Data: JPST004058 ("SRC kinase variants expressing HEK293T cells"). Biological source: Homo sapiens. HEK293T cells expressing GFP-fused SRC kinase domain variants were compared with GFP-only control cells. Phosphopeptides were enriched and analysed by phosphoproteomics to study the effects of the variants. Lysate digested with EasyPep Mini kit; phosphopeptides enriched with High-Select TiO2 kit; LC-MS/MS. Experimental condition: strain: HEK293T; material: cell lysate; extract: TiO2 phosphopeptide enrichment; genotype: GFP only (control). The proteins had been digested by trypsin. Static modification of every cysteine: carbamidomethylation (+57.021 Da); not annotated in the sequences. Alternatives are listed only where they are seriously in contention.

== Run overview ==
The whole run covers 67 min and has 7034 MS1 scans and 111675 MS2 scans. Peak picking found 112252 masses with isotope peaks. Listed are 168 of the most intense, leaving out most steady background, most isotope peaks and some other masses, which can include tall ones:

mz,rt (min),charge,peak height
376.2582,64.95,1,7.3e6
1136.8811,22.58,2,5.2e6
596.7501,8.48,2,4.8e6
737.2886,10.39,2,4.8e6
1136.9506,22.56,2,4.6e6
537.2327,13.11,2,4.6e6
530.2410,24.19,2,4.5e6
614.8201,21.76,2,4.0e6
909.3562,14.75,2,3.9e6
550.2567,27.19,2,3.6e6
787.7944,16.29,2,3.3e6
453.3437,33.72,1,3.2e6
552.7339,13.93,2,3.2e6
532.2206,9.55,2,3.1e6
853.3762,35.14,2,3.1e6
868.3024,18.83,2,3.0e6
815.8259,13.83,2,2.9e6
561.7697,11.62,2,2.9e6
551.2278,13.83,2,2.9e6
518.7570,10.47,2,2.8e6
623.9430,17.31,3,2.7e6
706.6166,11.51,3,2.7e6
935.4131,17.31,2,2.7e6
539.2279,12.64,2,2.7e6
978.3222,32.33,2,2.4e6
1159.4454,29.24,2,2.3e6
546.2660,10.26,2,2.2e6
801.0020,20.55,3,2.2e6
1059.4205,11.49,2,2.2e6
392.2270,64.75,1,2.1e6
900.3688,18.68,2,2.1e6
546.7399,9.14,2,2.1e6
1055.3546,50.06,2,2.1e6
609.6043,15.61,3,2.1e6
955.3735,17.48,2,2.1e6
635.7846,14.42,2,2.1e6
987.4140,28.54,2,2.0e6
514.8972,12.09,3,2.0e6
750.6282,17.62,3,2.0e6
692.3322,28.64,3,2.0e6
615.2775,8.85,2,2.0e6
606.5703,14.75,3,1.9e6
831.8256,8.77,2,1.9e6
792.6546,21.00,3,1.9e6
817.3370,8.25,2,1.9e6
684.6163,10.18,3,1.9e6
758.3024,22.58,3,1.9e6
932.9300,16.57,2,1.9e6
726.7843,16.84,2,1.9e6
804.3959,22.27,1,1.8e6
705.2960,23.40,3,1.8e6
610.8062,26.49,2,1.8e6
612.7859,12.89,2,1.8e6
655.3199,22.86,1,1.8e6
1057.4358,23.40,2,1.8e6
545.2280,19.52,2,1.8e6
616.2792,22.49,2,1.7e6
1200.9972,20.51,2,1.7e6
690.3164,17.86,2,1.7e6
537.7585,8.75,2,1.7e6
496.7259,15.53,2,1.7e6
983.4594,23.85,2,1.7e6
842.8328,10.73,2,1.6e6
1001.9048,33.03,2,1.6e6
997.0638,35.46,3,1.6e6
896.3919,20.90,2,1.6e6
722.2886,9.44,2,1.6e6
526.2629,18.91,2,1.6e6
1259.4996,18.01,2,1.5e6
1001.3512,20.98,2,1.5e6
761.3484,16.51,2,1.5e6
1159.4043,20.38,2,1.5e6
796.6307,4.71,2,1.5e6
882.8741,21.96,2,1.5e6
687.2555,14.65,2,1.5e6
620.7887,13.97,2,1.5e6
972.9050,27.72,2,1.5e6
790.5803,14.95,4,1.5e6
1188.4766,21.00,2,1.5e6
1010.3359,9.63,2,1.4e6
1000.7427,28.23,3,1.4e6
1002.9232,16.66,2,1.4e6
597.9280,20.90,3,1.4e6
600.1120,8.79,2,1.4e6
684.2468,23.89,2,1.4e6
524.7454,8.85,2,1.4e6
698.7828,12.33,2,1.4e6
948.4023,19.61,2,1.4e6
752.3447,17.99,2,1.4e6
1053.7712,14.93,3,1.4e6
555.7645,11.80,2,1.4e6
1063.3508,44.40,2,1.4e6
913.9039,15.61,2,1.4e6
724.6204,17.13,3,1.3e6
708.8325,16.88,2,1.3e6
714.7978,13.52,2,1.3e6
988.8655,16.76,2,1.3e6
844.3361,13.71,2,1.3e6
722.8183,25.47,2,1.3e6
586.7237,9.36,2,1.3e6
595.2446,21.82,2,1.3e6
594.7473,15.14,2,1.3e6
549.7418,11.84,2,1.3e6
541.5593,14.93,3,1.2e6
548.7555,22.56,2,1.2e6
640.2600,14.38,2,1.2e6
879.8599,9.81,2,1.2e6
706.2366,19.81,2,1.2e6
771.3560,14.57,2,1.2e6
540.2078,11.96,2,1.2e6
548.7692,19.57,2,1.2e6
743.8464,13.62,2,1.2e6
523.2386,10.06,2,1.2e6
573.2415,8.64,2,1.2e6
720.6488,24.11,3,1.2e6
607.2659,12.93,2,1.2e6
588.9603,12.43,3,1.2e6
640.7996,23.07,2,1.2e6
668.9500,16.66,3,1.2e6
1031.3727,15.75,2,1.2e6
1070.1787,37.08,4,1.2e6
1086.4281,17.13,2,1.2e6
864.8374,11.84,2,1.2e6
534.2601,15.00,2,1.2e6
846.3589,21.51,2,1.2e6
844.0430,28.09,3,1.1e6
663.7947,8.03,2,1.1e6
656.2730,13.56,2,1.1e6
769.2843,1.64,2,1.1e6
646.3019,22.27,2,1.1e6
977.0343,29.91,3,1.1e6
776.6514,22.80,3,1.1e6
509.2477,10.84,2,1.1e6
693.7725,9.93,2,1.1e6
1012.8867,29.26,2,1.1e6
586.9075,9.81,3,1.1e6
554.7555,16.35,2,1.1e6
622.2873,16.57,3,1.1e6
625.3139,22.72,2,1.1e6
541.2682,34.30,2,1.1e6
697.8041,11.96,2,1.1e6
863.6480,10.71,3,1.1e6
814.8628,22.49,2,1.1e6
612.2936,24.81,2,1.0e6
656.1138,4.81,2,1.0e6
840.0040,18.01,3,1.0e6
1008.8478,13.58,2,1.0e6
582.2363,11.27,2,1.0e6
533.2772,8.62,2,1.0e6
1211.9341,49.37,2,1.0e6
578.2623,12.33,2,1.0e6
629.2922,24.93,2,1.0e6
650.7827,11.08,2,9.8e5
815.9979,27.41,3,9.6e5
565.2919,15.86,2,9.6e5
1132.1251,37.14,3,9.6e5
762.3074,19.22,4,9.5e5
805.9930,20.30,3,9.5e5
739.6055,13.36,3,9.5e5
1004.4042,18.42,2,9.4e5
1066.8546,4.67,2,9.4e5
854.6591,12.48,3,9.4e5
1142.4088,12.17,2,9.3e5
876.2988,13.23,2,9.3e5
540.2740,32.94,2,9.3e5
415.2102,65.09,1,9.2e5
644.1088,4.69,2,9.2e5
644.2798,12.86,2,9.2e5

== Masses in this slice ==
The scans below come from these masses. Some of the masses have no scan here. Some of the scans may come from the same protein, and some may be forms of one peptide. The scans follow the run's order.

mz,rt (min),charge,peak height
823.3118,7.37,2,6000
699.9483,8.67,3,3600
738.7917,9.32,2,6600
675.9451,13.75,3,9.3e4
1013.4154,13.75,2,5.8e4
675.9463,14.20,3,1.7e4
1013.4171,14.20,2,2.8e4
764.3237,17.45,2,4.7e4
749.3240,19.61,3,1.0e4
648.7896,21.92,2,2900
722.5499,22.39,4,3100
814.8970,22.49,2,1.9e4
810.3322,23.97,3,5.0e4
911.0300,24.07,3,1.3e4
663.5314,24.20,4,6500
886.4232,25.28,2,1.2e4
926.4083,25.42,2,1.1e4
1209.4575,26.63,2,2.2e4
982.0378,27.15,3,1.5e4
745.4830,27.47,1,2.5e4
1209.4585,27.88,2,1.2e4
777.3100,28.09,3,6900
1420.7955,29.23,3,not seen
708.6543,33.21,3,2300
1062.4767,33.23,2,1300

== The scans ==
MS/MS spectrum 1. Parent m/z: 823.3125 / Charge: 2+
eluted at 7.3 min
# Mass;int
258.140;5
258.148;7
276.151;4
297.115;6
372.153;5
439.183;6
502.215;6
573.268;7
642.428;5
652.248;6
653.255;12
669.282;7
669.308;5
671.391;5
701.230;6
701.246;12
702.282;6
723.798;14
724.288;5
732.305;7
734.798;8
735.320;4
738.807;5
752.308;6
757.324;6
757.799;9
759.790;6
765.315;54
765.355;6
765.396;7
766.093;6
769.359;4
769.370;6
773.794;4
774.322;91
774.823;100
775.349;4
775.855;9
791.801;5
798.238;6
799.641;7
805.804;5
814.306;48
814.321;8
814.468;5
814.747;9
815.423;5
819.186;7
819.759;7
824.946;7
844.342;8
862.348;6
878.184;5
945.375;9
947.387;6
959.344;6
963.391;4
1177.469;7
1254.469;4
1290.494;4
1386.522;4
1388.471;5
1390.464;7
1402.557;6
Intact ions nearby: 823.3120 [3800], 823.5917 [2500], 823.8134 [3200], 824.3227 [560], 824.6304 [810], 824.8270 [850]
Putative IDs:
1) EKDEANEES[+79.9663]EEEK: probable
Fragment matches:
b2	258.148
y2	276.151
b4	502.215
b6-18	669.282
y5	701.246
y6-98	732.305
precursor-98(2+)	774.322
precursor-98(2+) M+1	774.823
precursor-18(2+)	814.306
b8	945.375
y11-98	1290.494
y11	1388.471

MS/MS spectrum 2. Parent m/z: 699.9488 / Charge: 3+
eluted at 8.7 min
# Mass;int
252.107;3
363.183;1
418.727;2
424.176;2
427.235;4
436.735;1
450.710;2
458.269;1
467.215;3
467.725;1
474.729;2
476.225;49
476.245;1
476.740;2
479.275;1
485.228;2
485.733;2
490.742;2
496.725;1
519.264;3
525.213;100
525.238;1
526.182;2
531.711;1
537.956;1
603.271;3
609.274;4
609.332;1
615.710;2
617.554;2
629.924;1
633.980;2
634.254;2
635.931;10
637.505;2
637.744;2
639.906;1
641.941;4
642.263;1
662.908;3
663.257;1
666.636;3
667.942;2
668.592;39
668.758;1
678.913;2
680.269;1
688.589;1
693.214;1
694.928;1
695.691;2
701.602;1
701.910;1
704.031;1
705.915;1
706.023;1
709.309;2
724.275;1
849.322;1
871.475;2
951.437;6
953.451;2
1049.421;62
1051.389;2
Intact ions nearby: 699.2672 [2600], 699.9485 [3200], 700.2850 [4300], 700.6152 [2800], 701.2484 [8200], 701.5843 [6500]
Putative IDs: not identified

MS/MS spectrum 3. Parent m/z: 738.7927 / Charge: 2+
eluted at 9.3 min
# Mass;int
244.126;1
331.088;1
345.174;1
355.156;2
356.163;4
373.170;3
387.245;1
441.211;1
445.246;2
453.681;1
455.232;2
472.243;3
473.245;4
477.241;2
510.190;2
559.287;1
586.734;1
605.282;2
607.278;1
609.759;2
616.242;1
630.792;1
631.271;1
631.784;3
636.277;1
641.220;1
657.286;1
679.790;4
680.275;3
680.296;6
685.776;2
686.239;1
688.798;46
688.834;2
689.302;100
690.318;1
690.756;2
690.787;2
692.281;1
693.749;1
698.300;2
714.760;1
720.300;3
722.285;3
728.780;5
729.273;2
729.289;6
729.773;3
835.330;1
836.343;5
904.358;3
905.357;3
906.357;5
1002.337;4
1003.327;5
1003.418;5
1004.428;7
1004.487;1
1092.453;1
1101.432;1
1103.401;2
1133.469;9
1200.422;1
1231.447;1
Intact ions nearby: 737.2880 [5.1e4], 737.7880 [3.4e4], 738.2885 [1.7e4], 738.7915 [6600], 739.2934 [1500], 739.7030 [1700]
Putative IDs: not identified

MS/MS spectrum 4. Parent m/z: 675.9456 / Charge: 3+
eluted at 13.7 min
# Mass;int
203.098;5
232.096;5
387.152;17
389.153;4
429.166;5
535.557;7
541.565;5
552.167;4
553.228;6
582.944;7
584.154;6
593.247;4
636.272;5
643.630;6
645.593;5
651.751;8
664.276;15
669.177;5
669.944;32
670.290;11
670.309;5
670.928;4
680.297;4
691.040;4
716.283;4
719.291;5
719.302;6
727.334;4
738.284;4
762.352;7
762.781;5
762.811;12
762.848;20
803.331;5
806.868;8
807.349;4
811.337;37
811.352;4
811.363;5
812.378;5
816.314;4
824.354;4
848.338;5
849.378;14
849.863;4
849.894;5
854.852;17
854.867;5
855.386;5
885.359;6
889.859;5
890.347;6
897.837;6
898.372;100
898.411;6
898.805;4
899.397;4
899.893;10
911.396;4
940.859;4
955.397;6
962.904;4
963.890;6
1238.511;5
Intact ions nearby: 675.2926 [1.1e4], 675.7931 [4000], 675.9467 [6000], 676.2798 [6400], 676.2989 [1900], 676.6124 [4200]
Putative IDs:
1) TESSPSEASQHSMQS[+79.9663]PQK: probable
Fragment matches:
b4-18	387.152
precursor-18(3+)	669.944
y12-98(2+)	670.309
y12(2+)	719.291
y14-98(2+)	762.352
y13(2+)	762.811
y14(2+)	811.337
y16-98(2+)	849.378
y15(2+)	854.852
y7	885.359
y16-17(2+)	889.859
y16(2+)	898.372
y17(2+)	962.904

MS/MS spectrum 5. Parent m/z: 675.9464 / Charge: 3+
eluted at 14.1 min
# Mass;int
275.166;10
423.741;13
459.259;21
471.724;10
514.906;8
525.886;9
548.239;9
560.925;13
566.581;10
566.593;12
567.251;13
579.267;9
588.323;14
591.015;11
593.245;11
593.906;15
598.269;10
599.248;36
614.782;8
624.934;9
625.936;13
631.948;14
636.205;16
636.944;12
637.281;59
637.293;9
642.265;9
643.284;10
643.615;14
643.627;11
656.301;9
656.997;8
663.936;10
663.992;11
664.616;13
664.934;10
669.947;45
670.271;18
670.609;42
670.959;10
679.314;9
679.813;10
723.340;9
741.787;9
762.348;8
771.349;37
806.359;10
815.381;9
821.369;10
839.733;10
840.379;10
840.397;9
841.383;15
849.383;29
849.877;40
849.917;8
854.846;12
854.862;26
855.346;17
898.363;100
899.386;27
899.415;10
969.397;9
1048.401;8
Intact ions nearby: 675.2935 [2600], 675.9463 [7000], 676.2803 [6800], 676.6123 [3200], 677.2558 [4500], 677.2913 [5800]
Putative IDs:
1) TESS[+79.9663]PSEASQHSMQSPQK: probable
Fragment matches:
y2	275.166
y4	459.259
y8(2+)	471.724
y10(2+)	579.267
y16(3+)	599.248
y11(2+)	614.782
precursor-98(3+)	643.284
precursor-98(3+) M+1	643.615
precursor-18(3+)	669.947
precursor-17(3+)	670.271
precursor-17(3+) M+1	670.609
y12(2+)	679.314
y12(2+) M+1	679.813
y14-18(2+)	762.348
y14(2+)	771.349
y16-98(2+)	849.383
y15(2+)	854.846
y15(2+) M+1	855.346
y16(2+)	898.363

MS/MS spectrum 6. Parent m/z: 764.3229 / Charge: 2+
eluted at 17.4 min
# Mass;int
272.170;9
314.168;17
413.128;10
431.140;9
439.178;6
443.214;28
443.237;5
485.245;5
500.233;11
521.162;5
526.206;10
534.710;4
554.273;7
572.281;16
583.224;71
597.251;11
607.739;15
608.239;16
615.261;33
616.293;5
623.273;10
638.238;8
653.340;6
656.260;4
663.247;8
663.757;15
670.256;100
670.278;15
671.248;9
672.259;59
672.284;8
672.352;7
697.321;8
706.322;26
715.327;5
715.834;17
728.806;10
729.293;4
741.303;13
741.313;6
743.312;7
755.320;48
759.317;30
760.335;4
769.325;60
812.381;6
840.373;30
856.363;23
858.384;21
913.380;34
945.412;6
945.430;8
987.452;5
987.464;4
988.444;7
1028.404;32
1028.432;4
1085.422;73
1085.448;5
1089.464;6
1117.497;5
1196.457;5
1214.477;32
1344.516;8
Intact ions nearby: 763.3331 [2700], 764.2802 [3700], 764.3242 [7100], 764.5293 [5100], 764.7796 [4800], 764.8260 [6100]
Putative IDs:
1) ALEEGDGSVSGSS[+79.9663]PR: probable
Fragment matches:
y2	272.170
b3	314.168
internal EEGD	431.140
y3	439.178
b4	443.214
y5-98	485.245
b5	500.233
y4	526.206
y11-17(2+)	534.710
y6-98	572.281
y5	583.224
b6-18	597.251
y12(2+)	607.739
y12(2+) M+1	608.239
b6	615.261
y13-98(2+)	623.273
y13-18(2+)	663.247
y6	670.256
y13(2+)	672.259
b7	672.284
precursor-98(2+)	715.327
y14(2+)	728.806
b8-18	741.303
precursor-18(2+)	755.320
b8	759.317
y7	769.325
b9-18	840.373
y8	856.363
b9	858.384
y9	913.380
b10	945.412
y11-98	987.452
y10	1028.404
y11	1085.422
b12	1089.464
y12-18	1196.457
y12	1214.477

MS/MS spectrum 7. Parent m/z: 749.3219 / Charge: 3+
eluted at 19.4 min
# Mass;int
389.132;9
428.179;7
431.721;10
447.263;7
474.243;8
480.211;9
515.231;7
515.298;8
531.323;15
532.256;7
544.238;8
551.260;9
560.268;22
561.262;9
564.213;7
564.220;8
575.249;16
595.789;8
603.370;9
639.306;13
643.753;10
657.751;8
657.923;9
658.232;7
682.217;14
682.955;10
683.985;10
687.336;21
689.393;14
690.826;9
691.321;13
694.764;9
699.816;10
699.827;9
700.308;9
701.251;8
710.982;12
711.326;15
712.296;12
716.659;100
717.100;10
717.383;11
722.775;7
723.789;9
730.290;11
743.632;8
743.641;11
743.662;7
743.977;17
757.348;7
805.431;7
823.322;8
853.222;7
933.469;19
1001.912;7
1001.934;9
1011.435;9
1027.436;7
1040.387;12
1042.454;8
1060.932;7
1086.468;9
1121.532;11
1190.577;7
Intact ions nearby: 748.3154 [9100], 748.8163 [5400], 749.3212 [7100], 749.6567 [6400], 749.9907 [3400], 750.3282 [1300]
Putative IDs:
1) KDSNELS[+79.9663]DSAGEEDSADLKR: probable
Fragment matches:
internal DSAD	389.132
b4-17	428.179
b10-98(2+)	515.231
y4	531.323
y10-18(2+)	551.260
y10(2+)	560.268
b10(2+)	564.220
y11(2+)	595.789
y12(2+)	639.306
b6	687.336
y6	689.393
precursor-98(3+)	716.659
b14-98(2+)	730.290
precursor-17(3+)	743.641
precursor-17(3+) M+1	743.977
y8	933.469
y18(2+)	1001.912
b19-18(2+)	1027.436
b11-98	1086.468
y11	1190.577

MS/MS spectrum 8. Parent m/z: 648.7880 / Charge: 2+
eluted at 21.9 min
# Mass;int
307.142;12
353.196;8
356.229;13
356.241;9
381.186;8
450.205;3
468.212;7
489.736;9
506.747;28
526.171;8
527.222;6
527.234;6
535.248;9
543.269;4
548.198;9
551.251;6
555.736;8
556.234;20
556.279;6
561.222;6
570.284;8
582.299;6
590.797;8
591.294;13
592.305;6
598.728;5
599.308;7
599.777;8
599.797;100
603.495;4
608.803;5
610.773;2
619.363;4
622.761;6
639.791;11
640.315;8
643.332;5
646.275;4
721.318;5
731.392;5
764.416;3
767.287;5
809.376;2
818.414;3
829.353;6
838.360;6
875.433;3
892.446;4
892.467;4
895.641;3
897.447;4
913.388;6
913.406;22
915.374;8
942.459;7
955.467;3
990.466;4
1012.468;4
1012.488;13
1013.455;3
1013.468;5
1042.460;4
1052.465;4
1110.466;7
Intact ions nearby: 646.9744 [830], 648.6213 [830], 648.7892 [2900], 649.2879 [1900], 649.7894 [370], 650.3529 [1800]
Putative IDs:
1) SVGHSIS[+79.9663]IECK: probable
2) SVGHS[+79.9663]ISIECK: outside chance
Fragment matches (top candidate):
y2	307.142
b4	381.186
b5-18	450.205
b5	468.212
y9-98(2+)	506.747
y8(2+)	527.222
y9(2+)	555.736
y10-98(2+)	556.279
precursor-98(2+)	599.797
precursor-18(2+)	639.791
y7-98	818.414
y6	829.353
b9-98	892.446
y8-98	955.467
y9-98	1012.488
b10-98	1052.465
y9	1110.466

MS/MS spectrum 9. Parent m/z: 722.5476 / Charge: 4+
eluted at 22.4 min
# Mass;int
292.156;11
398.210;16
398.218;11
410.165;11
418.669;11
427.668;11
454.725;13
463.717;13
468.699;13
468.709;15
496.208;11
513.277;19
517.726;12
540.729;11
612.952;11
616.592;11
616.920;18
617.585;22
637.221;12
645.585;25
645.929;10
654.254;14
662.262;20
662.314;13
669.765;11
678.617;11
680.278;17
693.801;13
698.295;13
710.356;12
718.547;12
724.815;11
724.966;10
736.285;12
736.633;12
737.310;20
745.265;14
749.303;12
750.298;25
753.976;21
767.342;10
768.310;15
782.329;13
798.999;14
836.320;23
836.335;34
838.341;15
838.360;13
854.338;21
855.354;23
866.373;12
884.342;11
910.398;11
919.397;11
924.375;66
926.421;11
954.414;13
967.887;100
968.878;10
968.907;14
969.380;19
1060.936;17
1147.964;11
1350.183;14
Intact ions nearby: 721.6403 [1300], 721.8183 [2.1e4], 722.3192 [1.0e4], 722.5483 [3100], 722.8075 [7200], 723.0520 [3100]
Putative IDs:
1) RATS[+79.9663]PSSSVSGDFDDGHHSVST[+79.9663]PGPSR: uncertain
2) RATS[+79.9663]PSSSVSGDFDDGHHSVS[+79.9663]TPGPSR: outside chance
3) RATS[+79.9663]PSSSVSGDFDDGHHS[+79.9663]VSTPGPSR: outside chance
4) RAT[+79.9663]SPSSSVSGDFDDGHHSVST[+79.9663]PGPSR: outside chance
Fragment matches (top candidate):
b4-98	398.218
b8-18(2+)	418.669
b8(2+)	427.668
b9-17(2+)	468.699
y5	513.277
b11-17(2+)	540.729
y17(3+)	616.592
y18(3+)	645.585
b6-18	662.262
y19(3+)	678.617
b6	680.278
y13-18(2+)	698.295
y21(3+)	736.633
b7-18	749.303
b8-18	836.335
y15(2+)	838.341
b8	854.338
y17(2+)	924.375
y18(2+)	967.887
y20(2+)	1060.936
y22(2+)	1147.964

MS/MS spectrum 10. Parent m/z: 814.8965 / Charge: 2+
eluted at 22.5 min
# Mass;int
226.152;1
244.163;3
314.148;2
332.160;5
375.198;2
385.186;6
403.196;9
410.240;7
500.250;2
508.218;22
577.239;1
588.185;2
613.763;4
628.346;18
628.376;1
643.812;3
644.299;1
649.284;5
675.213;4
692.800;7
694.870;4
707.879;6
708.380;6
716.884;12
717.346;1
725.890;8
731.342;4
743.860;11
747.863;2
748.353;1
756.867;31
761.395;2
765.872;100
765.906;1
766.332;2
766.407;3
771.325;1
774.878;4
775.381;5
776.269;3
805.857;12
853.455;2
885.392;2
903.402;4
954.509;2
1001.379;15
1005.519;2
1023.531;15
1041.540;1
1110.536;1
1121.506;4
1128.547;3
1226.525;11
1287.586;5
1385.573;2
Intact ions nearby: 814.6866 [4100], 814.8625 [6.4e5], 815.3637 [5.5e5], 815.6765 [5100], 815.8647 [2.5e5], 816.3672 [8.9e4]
Putative IDs: no reliable match

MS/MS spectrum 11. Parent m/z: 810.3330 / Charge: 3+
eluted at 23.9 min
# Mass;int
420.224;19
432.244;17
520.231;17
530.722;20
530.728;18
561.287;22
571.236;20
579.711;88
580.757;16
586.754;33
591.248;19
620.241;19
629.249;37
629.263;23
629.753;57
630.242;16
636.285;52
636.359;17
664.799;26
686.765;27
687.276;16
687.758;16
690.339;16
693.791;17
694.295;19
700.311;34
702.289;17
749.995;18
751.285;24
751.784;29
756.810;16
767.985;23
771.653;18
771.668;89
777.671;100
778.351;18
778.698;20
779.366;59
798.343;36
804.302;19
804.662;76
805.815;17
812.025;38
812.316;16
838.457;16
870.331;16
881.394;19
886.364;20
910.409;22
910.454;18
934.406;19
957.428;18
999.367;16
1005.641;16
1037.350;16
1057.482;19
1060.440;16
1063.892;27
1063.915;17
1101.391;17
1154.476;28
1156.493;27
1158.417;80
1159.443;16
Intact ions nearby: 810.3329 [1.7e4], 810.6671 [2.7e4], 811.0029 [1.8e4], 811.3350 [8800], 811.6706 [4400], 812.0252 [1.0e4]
Putative IDs:
1) EDTGTYTCM[+15.9949]VSEEGGNSYGEVK: uncertain
Fragment matches:
y4	432.244
y10(2+)	520.231
y7-17	779.366
precursor-17(3+)	804.662
y9	910.409

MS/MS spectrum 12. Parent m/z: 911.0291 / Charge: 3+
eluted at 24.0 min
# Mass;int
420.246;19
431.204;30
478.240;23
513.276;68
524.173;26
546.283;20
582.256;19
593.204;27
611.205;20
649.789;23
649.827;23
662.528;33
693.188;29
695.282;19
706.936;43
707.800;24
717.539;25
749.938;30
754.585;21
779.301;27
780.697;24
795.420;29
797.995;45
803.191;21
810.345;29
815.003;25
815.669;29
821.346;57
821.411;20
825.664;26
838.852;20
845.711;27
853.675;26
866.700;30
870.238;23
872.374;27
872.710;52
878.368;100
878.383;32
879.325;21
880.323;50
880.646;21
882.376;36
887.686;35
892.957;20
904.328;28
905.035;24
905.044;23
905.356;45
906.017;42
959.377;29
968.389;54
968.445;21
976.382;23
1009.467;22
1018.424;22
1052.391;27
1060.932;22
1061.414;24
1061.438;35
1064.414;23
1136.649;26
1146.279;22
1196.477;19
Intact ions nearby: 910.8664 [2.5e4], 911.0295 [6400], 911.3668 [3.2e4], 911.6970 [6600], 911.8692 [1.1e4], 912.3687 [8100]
Putative IDs:
1) ATS[+79.9663]PSSSVSGDFDDGHHS[+79.9663]VSTPGPSR: outside chance
2) ATS[+79.9663]PSSSVSGDFDDGHHSVS[+79.9663]TPGPSR: outside chance
3) ATS[+79.9663]PSSSVSGDFDDGHHSVST[+79.9663]PGPSR: outside chance
Fragment matches (top candidate):
y5	513.276
b5	524.173
b6	611.205
y12(2+)	649.789
b8-18	779.301
y23(3+)	797.995
precursor-98(3+)	878.368
precursor-17(3+)	905.356
y18-17(2+)	959.377
y20(2+)	1060.932
y20(2+) M+1	1061.438

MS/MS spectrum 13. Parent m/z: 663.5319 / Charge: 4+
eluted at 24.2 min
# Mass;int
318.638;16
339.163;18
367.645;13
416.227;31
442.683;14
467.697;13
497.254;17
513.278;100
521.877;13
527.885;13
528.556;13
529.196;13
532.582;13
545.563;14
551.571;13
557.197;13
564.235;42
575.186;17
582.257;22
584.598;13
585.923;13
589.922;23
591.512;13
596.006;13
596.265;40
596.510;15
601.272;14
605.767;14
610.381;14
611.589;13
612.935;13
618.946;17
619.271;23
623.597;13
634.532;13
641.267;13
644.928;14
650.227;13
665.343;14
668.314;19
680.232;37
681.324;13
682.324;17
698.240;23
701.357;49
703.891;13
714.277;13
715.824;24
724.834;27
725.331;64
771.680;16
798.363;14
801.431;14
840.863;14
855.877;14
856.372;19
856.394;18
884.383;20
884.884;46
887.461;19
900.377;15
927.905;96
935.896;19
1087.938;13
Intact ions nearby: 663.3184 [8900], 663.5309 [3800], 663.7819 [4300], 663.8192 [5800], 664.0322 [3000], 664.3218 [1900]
Putative IDs:
1) ATS[+79.9663]PSSSVSGDFDDGHHSVSTPGPSR: uncertain
2) ATSPS[+79.9663]SSVSGDFDDGHHSVSTPGPSR: outside chance
3) AT[+79.9663]SPSSSVSGDFDDGHHSVSTPGPSR: outside chance
4) ATSPSS[+79.9663]SVSGDFDDGHHSVSTPGPSR: outside chance
Fragment matches (top candidate):
b4-98	339.163
y4	416.227
y5	513.278
y15(3+)	532.582
y17(3+)	589.922
y18(3+)	618.946
b7-18	680.232
b7	698.240
y7	701.357
y14-18(2+)	715.824
y14(2+)	724.834
y15(2+)	798.363
y16(2+)	855.877
y16(2+) M+1	856.372
y17(2+)	884.383
y9	887.461
y18(2+)	927.905

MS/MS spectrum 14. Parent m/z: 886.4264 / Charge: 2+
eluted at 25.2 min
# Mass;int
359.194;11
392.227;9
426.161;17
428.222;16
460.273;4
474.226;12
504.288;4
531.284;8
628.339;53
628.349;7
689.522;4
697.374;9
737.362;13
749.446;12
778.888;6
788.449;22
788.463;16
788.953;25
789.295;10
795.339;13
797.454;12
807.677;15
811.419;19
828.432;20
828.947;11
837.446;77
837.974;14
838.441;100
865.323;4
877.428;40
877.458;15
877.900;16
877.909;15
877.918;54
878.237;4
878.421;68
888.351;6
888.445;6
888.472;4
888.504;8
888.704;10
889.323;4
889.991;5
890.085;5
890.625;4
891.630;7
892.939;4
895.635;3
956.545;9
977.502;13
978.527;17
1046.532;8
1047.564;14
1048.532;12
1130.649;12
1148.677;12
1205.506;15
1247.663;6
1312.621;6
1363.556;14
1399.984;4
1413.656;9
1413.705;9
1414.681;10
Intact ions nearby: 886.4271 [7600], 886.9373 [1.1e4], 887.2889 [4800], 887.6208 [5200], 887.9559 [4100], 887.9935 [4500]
Putative IDs:
1) KTES[+79.9663]PIKLS[+79.9663]PATPSR: probable
Fragment matches:
b3	359.194
b4-98	428.222
y5	531.284
y6	628.339
y7-98	697.374
y7	795.339
precursor-98(2+)	837.446
precursor-18(2+)	877.428
precursor-17(2+)	877.909
b8	977.502
b9-98	1046.532
y11-98	1148.677
b11	1312.621
b12	1413.656

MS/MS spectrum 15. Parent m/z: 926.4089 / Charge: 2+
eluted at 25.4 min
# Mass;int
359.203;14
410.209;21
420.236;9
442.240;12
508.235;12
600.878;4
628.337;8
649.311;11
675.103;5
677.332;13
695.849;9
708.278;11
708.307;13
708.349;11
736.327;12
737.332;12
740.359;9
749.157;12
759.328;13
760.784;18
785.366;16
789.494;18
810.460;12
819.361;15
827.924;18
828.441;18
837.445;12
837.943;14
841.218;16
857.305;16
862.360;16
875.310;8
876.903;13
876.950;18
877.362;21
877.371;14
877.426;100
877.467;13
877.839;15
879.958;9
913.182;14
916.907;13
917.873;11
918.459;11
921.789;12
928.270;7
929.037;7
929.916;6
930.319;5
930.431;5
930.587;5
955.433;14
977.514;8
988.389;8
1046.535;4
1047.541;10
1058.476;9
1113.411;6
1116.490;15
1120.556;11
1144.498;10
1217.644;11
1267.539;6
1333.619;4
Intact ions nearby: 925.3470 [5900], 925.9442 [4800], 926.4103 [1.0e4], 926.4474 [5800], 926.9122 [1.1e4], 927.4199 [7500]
Compared with scan 14, the neutral mass is about 79.97 Da heavier. Shared peaks include that scan's b8. Moved by the same mass: that scan's y6 to 708.307, y7 to 875.310.
Putative IDs:
1) KTES[+79.9663]PIKLS[+79.9663]PAT[+79.9663]PSR: favoured
2) KT[+79.9663]ESPIKLS[+79.9663]PAT[+79.9663]PSR: outside chance
Fragment matches (top candidate):
y3	359.203
y4-98	442.240
y6	708.307
b6	736.327
y14(2+)	862.360
y7	875.310
precursor-98(2+)	877.426
b8	977.514
y8	988.389
b9-98	1046.535
y9	1116.490
b9	1144.498

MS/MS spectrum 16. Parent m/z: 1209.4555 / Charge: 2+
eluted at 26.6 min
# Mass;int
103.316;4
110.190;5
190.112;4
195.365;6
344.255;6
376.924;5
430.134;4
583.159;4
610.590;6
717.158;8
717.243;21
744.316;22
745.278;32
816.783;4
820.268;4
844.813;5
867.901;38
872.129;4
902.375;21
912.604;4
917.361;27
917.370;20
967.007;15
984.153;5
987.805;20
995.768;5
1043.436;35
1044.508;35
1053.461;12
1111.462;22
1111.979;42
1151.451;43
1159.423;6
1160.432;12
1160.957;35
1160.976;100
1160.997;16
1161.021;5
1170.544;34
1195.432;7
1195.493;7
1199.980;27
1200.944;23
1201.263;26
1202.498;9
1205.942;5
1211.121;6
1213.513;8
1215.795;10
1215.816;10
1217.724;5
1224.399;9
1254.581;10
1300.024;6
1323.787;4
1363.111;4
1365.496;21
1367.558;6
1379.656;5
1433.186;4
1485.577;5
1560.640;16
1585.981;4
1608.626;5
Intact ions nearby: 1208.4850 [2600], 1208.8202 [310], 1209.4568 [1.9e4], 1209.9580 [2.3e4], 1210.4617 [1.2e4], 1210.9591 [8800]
Putative IDs:
1) RDDIEDGDSMISS[+79.9663]ATSDTGS[+79.9663]AK: outside chance
2) RDDIEDGDS[+79.9663]MISSATSDTGS[+79.9663]AK: outside chance
3) RDDIEDGDSMISS[+79.9663]ATS[+79.9663]DTGSAK: outside chance
4) RDDIEDGDS[+79.9663]MISSATS[+79.9663]DTGSAK: outside chance
Fragment matches (top candidate):
b6	744.316
y7	745.278
y9	917.361
precursor-17(2+)	1200.944

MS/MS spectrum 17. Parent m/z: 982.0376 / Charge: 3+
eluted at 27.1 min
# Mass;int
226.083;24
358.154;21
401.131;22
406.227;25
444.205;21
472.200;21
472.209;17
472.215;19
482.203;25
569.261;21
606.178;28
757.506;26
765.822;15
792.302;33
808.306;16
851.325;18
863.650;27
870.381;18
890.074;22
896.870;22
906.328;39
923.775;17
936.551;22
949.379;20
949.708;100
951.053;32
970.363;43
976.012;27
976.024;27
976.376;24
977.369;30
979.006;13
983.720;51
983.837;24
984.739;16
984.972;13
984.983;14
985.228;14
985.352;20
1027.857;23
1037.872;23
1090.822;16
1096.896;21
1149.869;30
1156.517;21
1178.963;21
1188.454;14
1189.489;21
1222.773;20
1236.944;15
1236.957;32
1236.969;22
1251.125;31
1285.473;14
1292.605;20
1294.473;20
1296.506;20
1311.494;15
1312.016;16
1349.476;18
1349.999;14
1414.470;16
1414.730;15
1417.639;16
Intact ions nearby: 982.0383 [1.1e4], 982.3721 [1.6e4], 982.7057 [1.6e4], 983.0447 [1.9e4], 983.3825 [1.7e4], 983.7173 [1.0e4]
Putative IDs:
1) VEENPDADS[+79.9663]DFDAKSS[+79.9663]ADDEIEETR: outside chance
2) VEENPDADS[+79.9663]DFDAKS[+79.9663]SADDEIEETR: outside chance
3) VEENPDADSDFDAKS[+79.9663]S[+79.9663]ADDEIEETR: outside chance
4) VEENPDADS[+79.9663]DFDAKSSADDEIEET[+79.9663]R: outside chance
Fragment matches (top candidate):
b3	358.154
b4	472.200
b5	569.261
y13(2+)	765.822
y15(2+)	896.870
precursor-98(3+)	949.379
precursor-18(3+)	976.024
precursor-17(3+)	976.376
y17(2+)	1037.872
y21(2+)	1236.957
y22-17(2+)	1285.473
y23-18(2+)	1349.476
y23-17(2+)	1349.999
b12	1414.470

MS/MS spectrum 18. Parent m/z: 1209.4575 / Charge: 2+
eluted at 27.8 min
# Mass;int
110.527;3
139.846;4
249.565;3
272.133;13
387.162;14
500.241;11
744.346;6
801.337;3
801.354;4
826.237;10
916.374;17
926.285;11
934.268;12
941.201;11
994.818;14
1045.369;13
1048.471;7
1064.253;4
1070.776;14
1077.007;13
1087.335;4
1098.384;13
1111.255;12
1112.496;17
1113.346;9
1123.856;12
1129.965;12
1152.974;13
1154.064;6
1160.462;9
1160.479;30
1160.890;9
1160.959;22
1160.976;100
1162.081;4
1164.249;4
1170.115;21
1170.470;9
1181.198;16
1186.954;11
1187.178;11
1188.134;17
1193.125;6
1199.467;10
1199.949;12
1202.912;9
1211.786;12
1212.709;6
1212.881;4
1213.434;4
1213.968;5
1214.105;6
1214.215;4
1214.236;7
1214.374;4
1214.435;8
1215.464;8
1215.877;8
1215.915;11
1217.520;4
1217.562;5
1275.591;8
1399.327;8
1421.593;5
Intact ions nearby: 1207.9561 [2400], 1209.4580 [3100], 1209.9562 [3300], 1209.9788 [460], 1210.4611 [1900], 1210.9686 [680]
Putative IDs:
1) RDDIEDGDSMISSATS[+79.9663]DTGS[+79.9663]AK: outside chance
2) RDDIEDGDSMISSAT[+79.9663]SDTGS[+79.9663]AK: outside chance
3) RDDIEDGDSMISSATS[+79.9663]DT[+79.9663]GSAK: outside chance
4) RDDIEDGDSMISSATSDT[+79.9663]GS[+79.9663]AK: outside chance
Fragment matches (top candidate):
b2	272.133
b3	387.162
b4	500.241
b7	801.337
b8	916.374
y8	926.285
precursor-98(2+)	1160.462
precursor-98(2+) M+1	1160.959
b13	1421.593

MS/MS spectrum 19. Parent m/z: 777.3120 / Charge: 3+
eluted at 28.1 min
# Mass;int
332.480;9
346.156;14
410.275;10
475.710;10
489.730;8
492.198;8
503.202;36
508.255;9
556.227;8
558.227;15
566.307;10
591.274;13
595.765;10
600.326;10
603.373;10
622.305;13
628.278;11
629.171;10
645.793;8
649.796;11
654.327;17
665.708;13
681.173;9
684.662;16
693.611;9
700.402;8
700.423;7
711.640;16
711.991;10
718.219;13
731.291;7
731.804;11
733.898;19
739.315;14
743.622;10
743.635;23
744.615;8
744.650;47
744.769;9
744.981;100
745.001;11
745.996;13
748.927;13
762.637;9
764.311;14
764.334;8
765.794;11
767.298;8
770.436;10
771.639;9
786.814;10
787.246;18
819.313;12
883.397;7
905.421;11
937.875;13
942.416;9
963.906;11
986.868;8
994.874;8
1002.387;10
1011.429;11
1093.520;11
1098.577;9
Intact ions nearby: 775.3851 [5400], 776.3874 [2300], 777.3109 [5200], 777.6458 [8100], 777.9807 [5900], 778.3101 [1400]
Putative IDs:
1) TPEQYYQTFS[+79.9663]PS[+79.9663]SSHSPAR: outside chance
2) TPEQYYQTFS[+79.9663]PSS[+79.9663]SHSPAR: outside chance
3) TPEQYYQTFS[+79.9663]PSSSHS[+79.9663]PAR: outside chance
Fragment matches (top candidate):
y9(2+)	503.202
y6	654.327
precursor-98(3+)	744.650
precursor-98(3+) M+1	744.981
b6-18	764.334
y13-18(2+)	765.794
precursor-17(3+)	771.639
y15(2+)	937.875
b8	1011.429

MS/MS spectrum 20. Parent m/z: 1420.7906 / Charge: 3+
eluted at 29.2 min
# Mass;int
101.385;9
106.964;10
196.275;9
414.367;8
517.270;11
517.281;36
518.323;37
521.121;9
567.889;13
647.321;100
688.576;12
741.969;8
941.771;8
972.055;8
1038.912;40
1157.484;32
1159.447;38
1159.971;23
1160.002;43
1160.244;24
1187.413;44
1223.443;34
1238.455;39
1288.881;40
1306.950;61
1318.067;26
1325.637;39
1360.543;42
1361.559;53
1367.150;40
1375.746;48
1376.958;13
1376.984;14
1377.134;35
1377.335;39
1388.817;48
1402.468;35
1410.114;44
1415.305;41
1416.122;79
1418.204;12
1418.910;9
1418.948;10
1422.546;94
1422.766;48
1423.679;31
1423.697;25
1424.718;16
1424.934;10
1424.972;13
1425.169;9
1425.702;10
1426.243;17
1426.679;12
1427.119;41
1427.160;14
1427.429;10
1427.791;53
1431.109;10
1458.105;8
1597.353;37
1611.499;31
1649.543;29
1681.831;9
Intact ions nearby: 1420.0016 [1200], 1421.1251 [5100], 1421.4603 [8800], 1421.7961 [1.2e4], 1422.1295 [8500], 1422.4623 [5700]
Putative IDs: not identified

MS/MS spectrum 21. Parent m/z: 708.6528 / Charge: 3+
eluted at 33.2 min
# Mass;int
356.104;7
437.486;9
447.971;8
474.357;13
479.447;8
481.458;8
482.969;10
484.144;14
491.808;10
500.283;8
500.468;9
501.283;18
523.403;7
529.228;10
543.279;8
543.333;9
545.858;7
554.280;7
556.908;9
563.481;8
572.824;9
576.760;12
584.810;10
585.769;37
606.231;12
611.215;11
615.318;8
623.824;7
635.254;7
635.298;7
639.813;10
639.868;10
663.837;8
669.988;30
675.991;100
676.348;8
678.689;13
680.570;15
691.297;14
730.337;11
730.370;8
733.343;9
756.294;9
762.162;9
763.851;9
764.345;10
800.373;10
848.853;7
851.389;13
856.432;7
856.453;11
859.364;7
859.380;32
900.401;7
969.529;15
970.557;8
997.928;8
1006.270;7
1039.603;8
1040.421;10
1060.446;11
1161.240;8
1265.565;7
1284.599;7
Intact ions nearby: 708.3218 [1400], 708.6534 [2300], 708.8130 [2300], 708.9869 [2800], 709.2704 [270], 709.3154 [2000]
Putative IDs:
1) VKAEDEALLS[+79.9663]EEDDPIDR: secure
Fragment matches:
y4	500.283
y9-98(2+)	529.228
b5	543.279
y10-98(2+)	585.769
y5	615.318
precursor-98(3+)	675.991
y11(2+)	691.297
y6	730.337
b14-98(2+)	763.851
y14(2+)	848.853
b8	856.432
y7	859.380
b9	969.529
b11	1265.565

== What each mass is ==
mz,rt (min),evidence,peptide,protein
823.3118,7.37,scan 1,EKDEANEES[+79.9663]EEEK,FAM161A
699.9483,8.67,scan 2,not assigned,-
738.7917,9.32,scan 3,not assigned,-
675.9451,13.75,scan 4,TESSPSEASQHSMQS[+79.9663]PQK,SCML2
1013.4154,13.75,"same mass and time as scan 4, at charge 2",TESSPSEASQHSMQS[+79.9663]PQK,SCML2
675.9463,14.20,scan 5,TESS[+79.9663]PSEASQHSMQSPQK,SCML2
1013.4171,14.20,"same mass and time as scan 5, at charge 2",TESS[+79.9663]PSEASQHSMQSPQK,SCML2
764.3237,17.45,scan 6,ALEEGDGSVSGSS[+79.9663]PR,FNBP4
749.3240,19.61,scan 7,KDSNELS[+79.9663]DSAGEEDSADLKR,MORC2
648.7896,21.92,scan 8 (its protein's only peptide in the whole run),SVGHSIS[+79.9663]IECK (site uncertain),ASH1L (rests on one peptide)
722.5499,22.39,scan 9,RATS[+79.9663]PSSSVSGDFDDGHHSVST[+79.9663]PGPSR (only a guess),"PBRM1, if the peptide is right"
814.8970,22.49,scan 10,not assigned,-
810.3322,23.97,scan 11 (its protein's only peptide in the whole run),EDTGTYTCM[+15.9949]VSEEGGNSYGEVK (uncertain),"F11R, if the peptide is right (rests on one peptide)"
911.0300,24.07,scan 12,ATS[+79.9663]PSSSVSGDFDDGHHS[+79.9663]VSTPGPSR (only a guess),"PBRM1, if the peptide is right"
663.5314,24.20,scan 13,ATS[+79.9663]PSSSVSGDFDDGHHSVSTPGPSR (site uncertain),PBRM1
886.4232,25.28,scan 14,KTES[+79.9663]PIKLS[+79.9663]PATPSR,MORC2
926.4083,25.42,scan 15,KTES[+79.9663]PIKLS[+79.9663]PAT[+79.9663]PSR (site uncertain),MORC2
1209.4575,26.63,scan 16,RDDIEDGDSMISS[+79.9663]ATSDTGS[+79.9663]AK (only a guess),"PBRM1, if the peptide is right"
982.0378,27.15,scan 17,VEENPDADS[+79.9663]DFDAKSS[+79.9663]ADDEIEETR (only a guess),"NSRP1, if the peptide is right"
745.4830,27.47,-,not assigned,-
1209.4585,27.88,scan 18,RDDIEDGDSMISSATS[+79.9663]DTGS[+79.9663]AK (only a guess),"PBRM1, if the peptide is right"
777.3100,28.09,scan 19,TPEQYYQTFS[+79.9663]PS[+79.9663]SSHSPAR (only a guess),"RAI1, if the peptide is right"
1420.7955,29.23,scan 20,not assigned,-
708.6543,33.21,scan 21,VKAEDEALLS[+79.9663]EEDDPIDR,NOTCH2
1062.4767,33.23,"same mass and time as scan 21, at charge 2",VKAEDEALLS[+79.9663]EEDDPIDR,NOTCH2

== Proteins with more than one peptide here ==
- Scans 7, 14 and 15: 2 peptides of ATPase MORC2 (MORC2, Q9Y6X9). These scans cover residues 722-736 and 771-790 of its 1032 residues.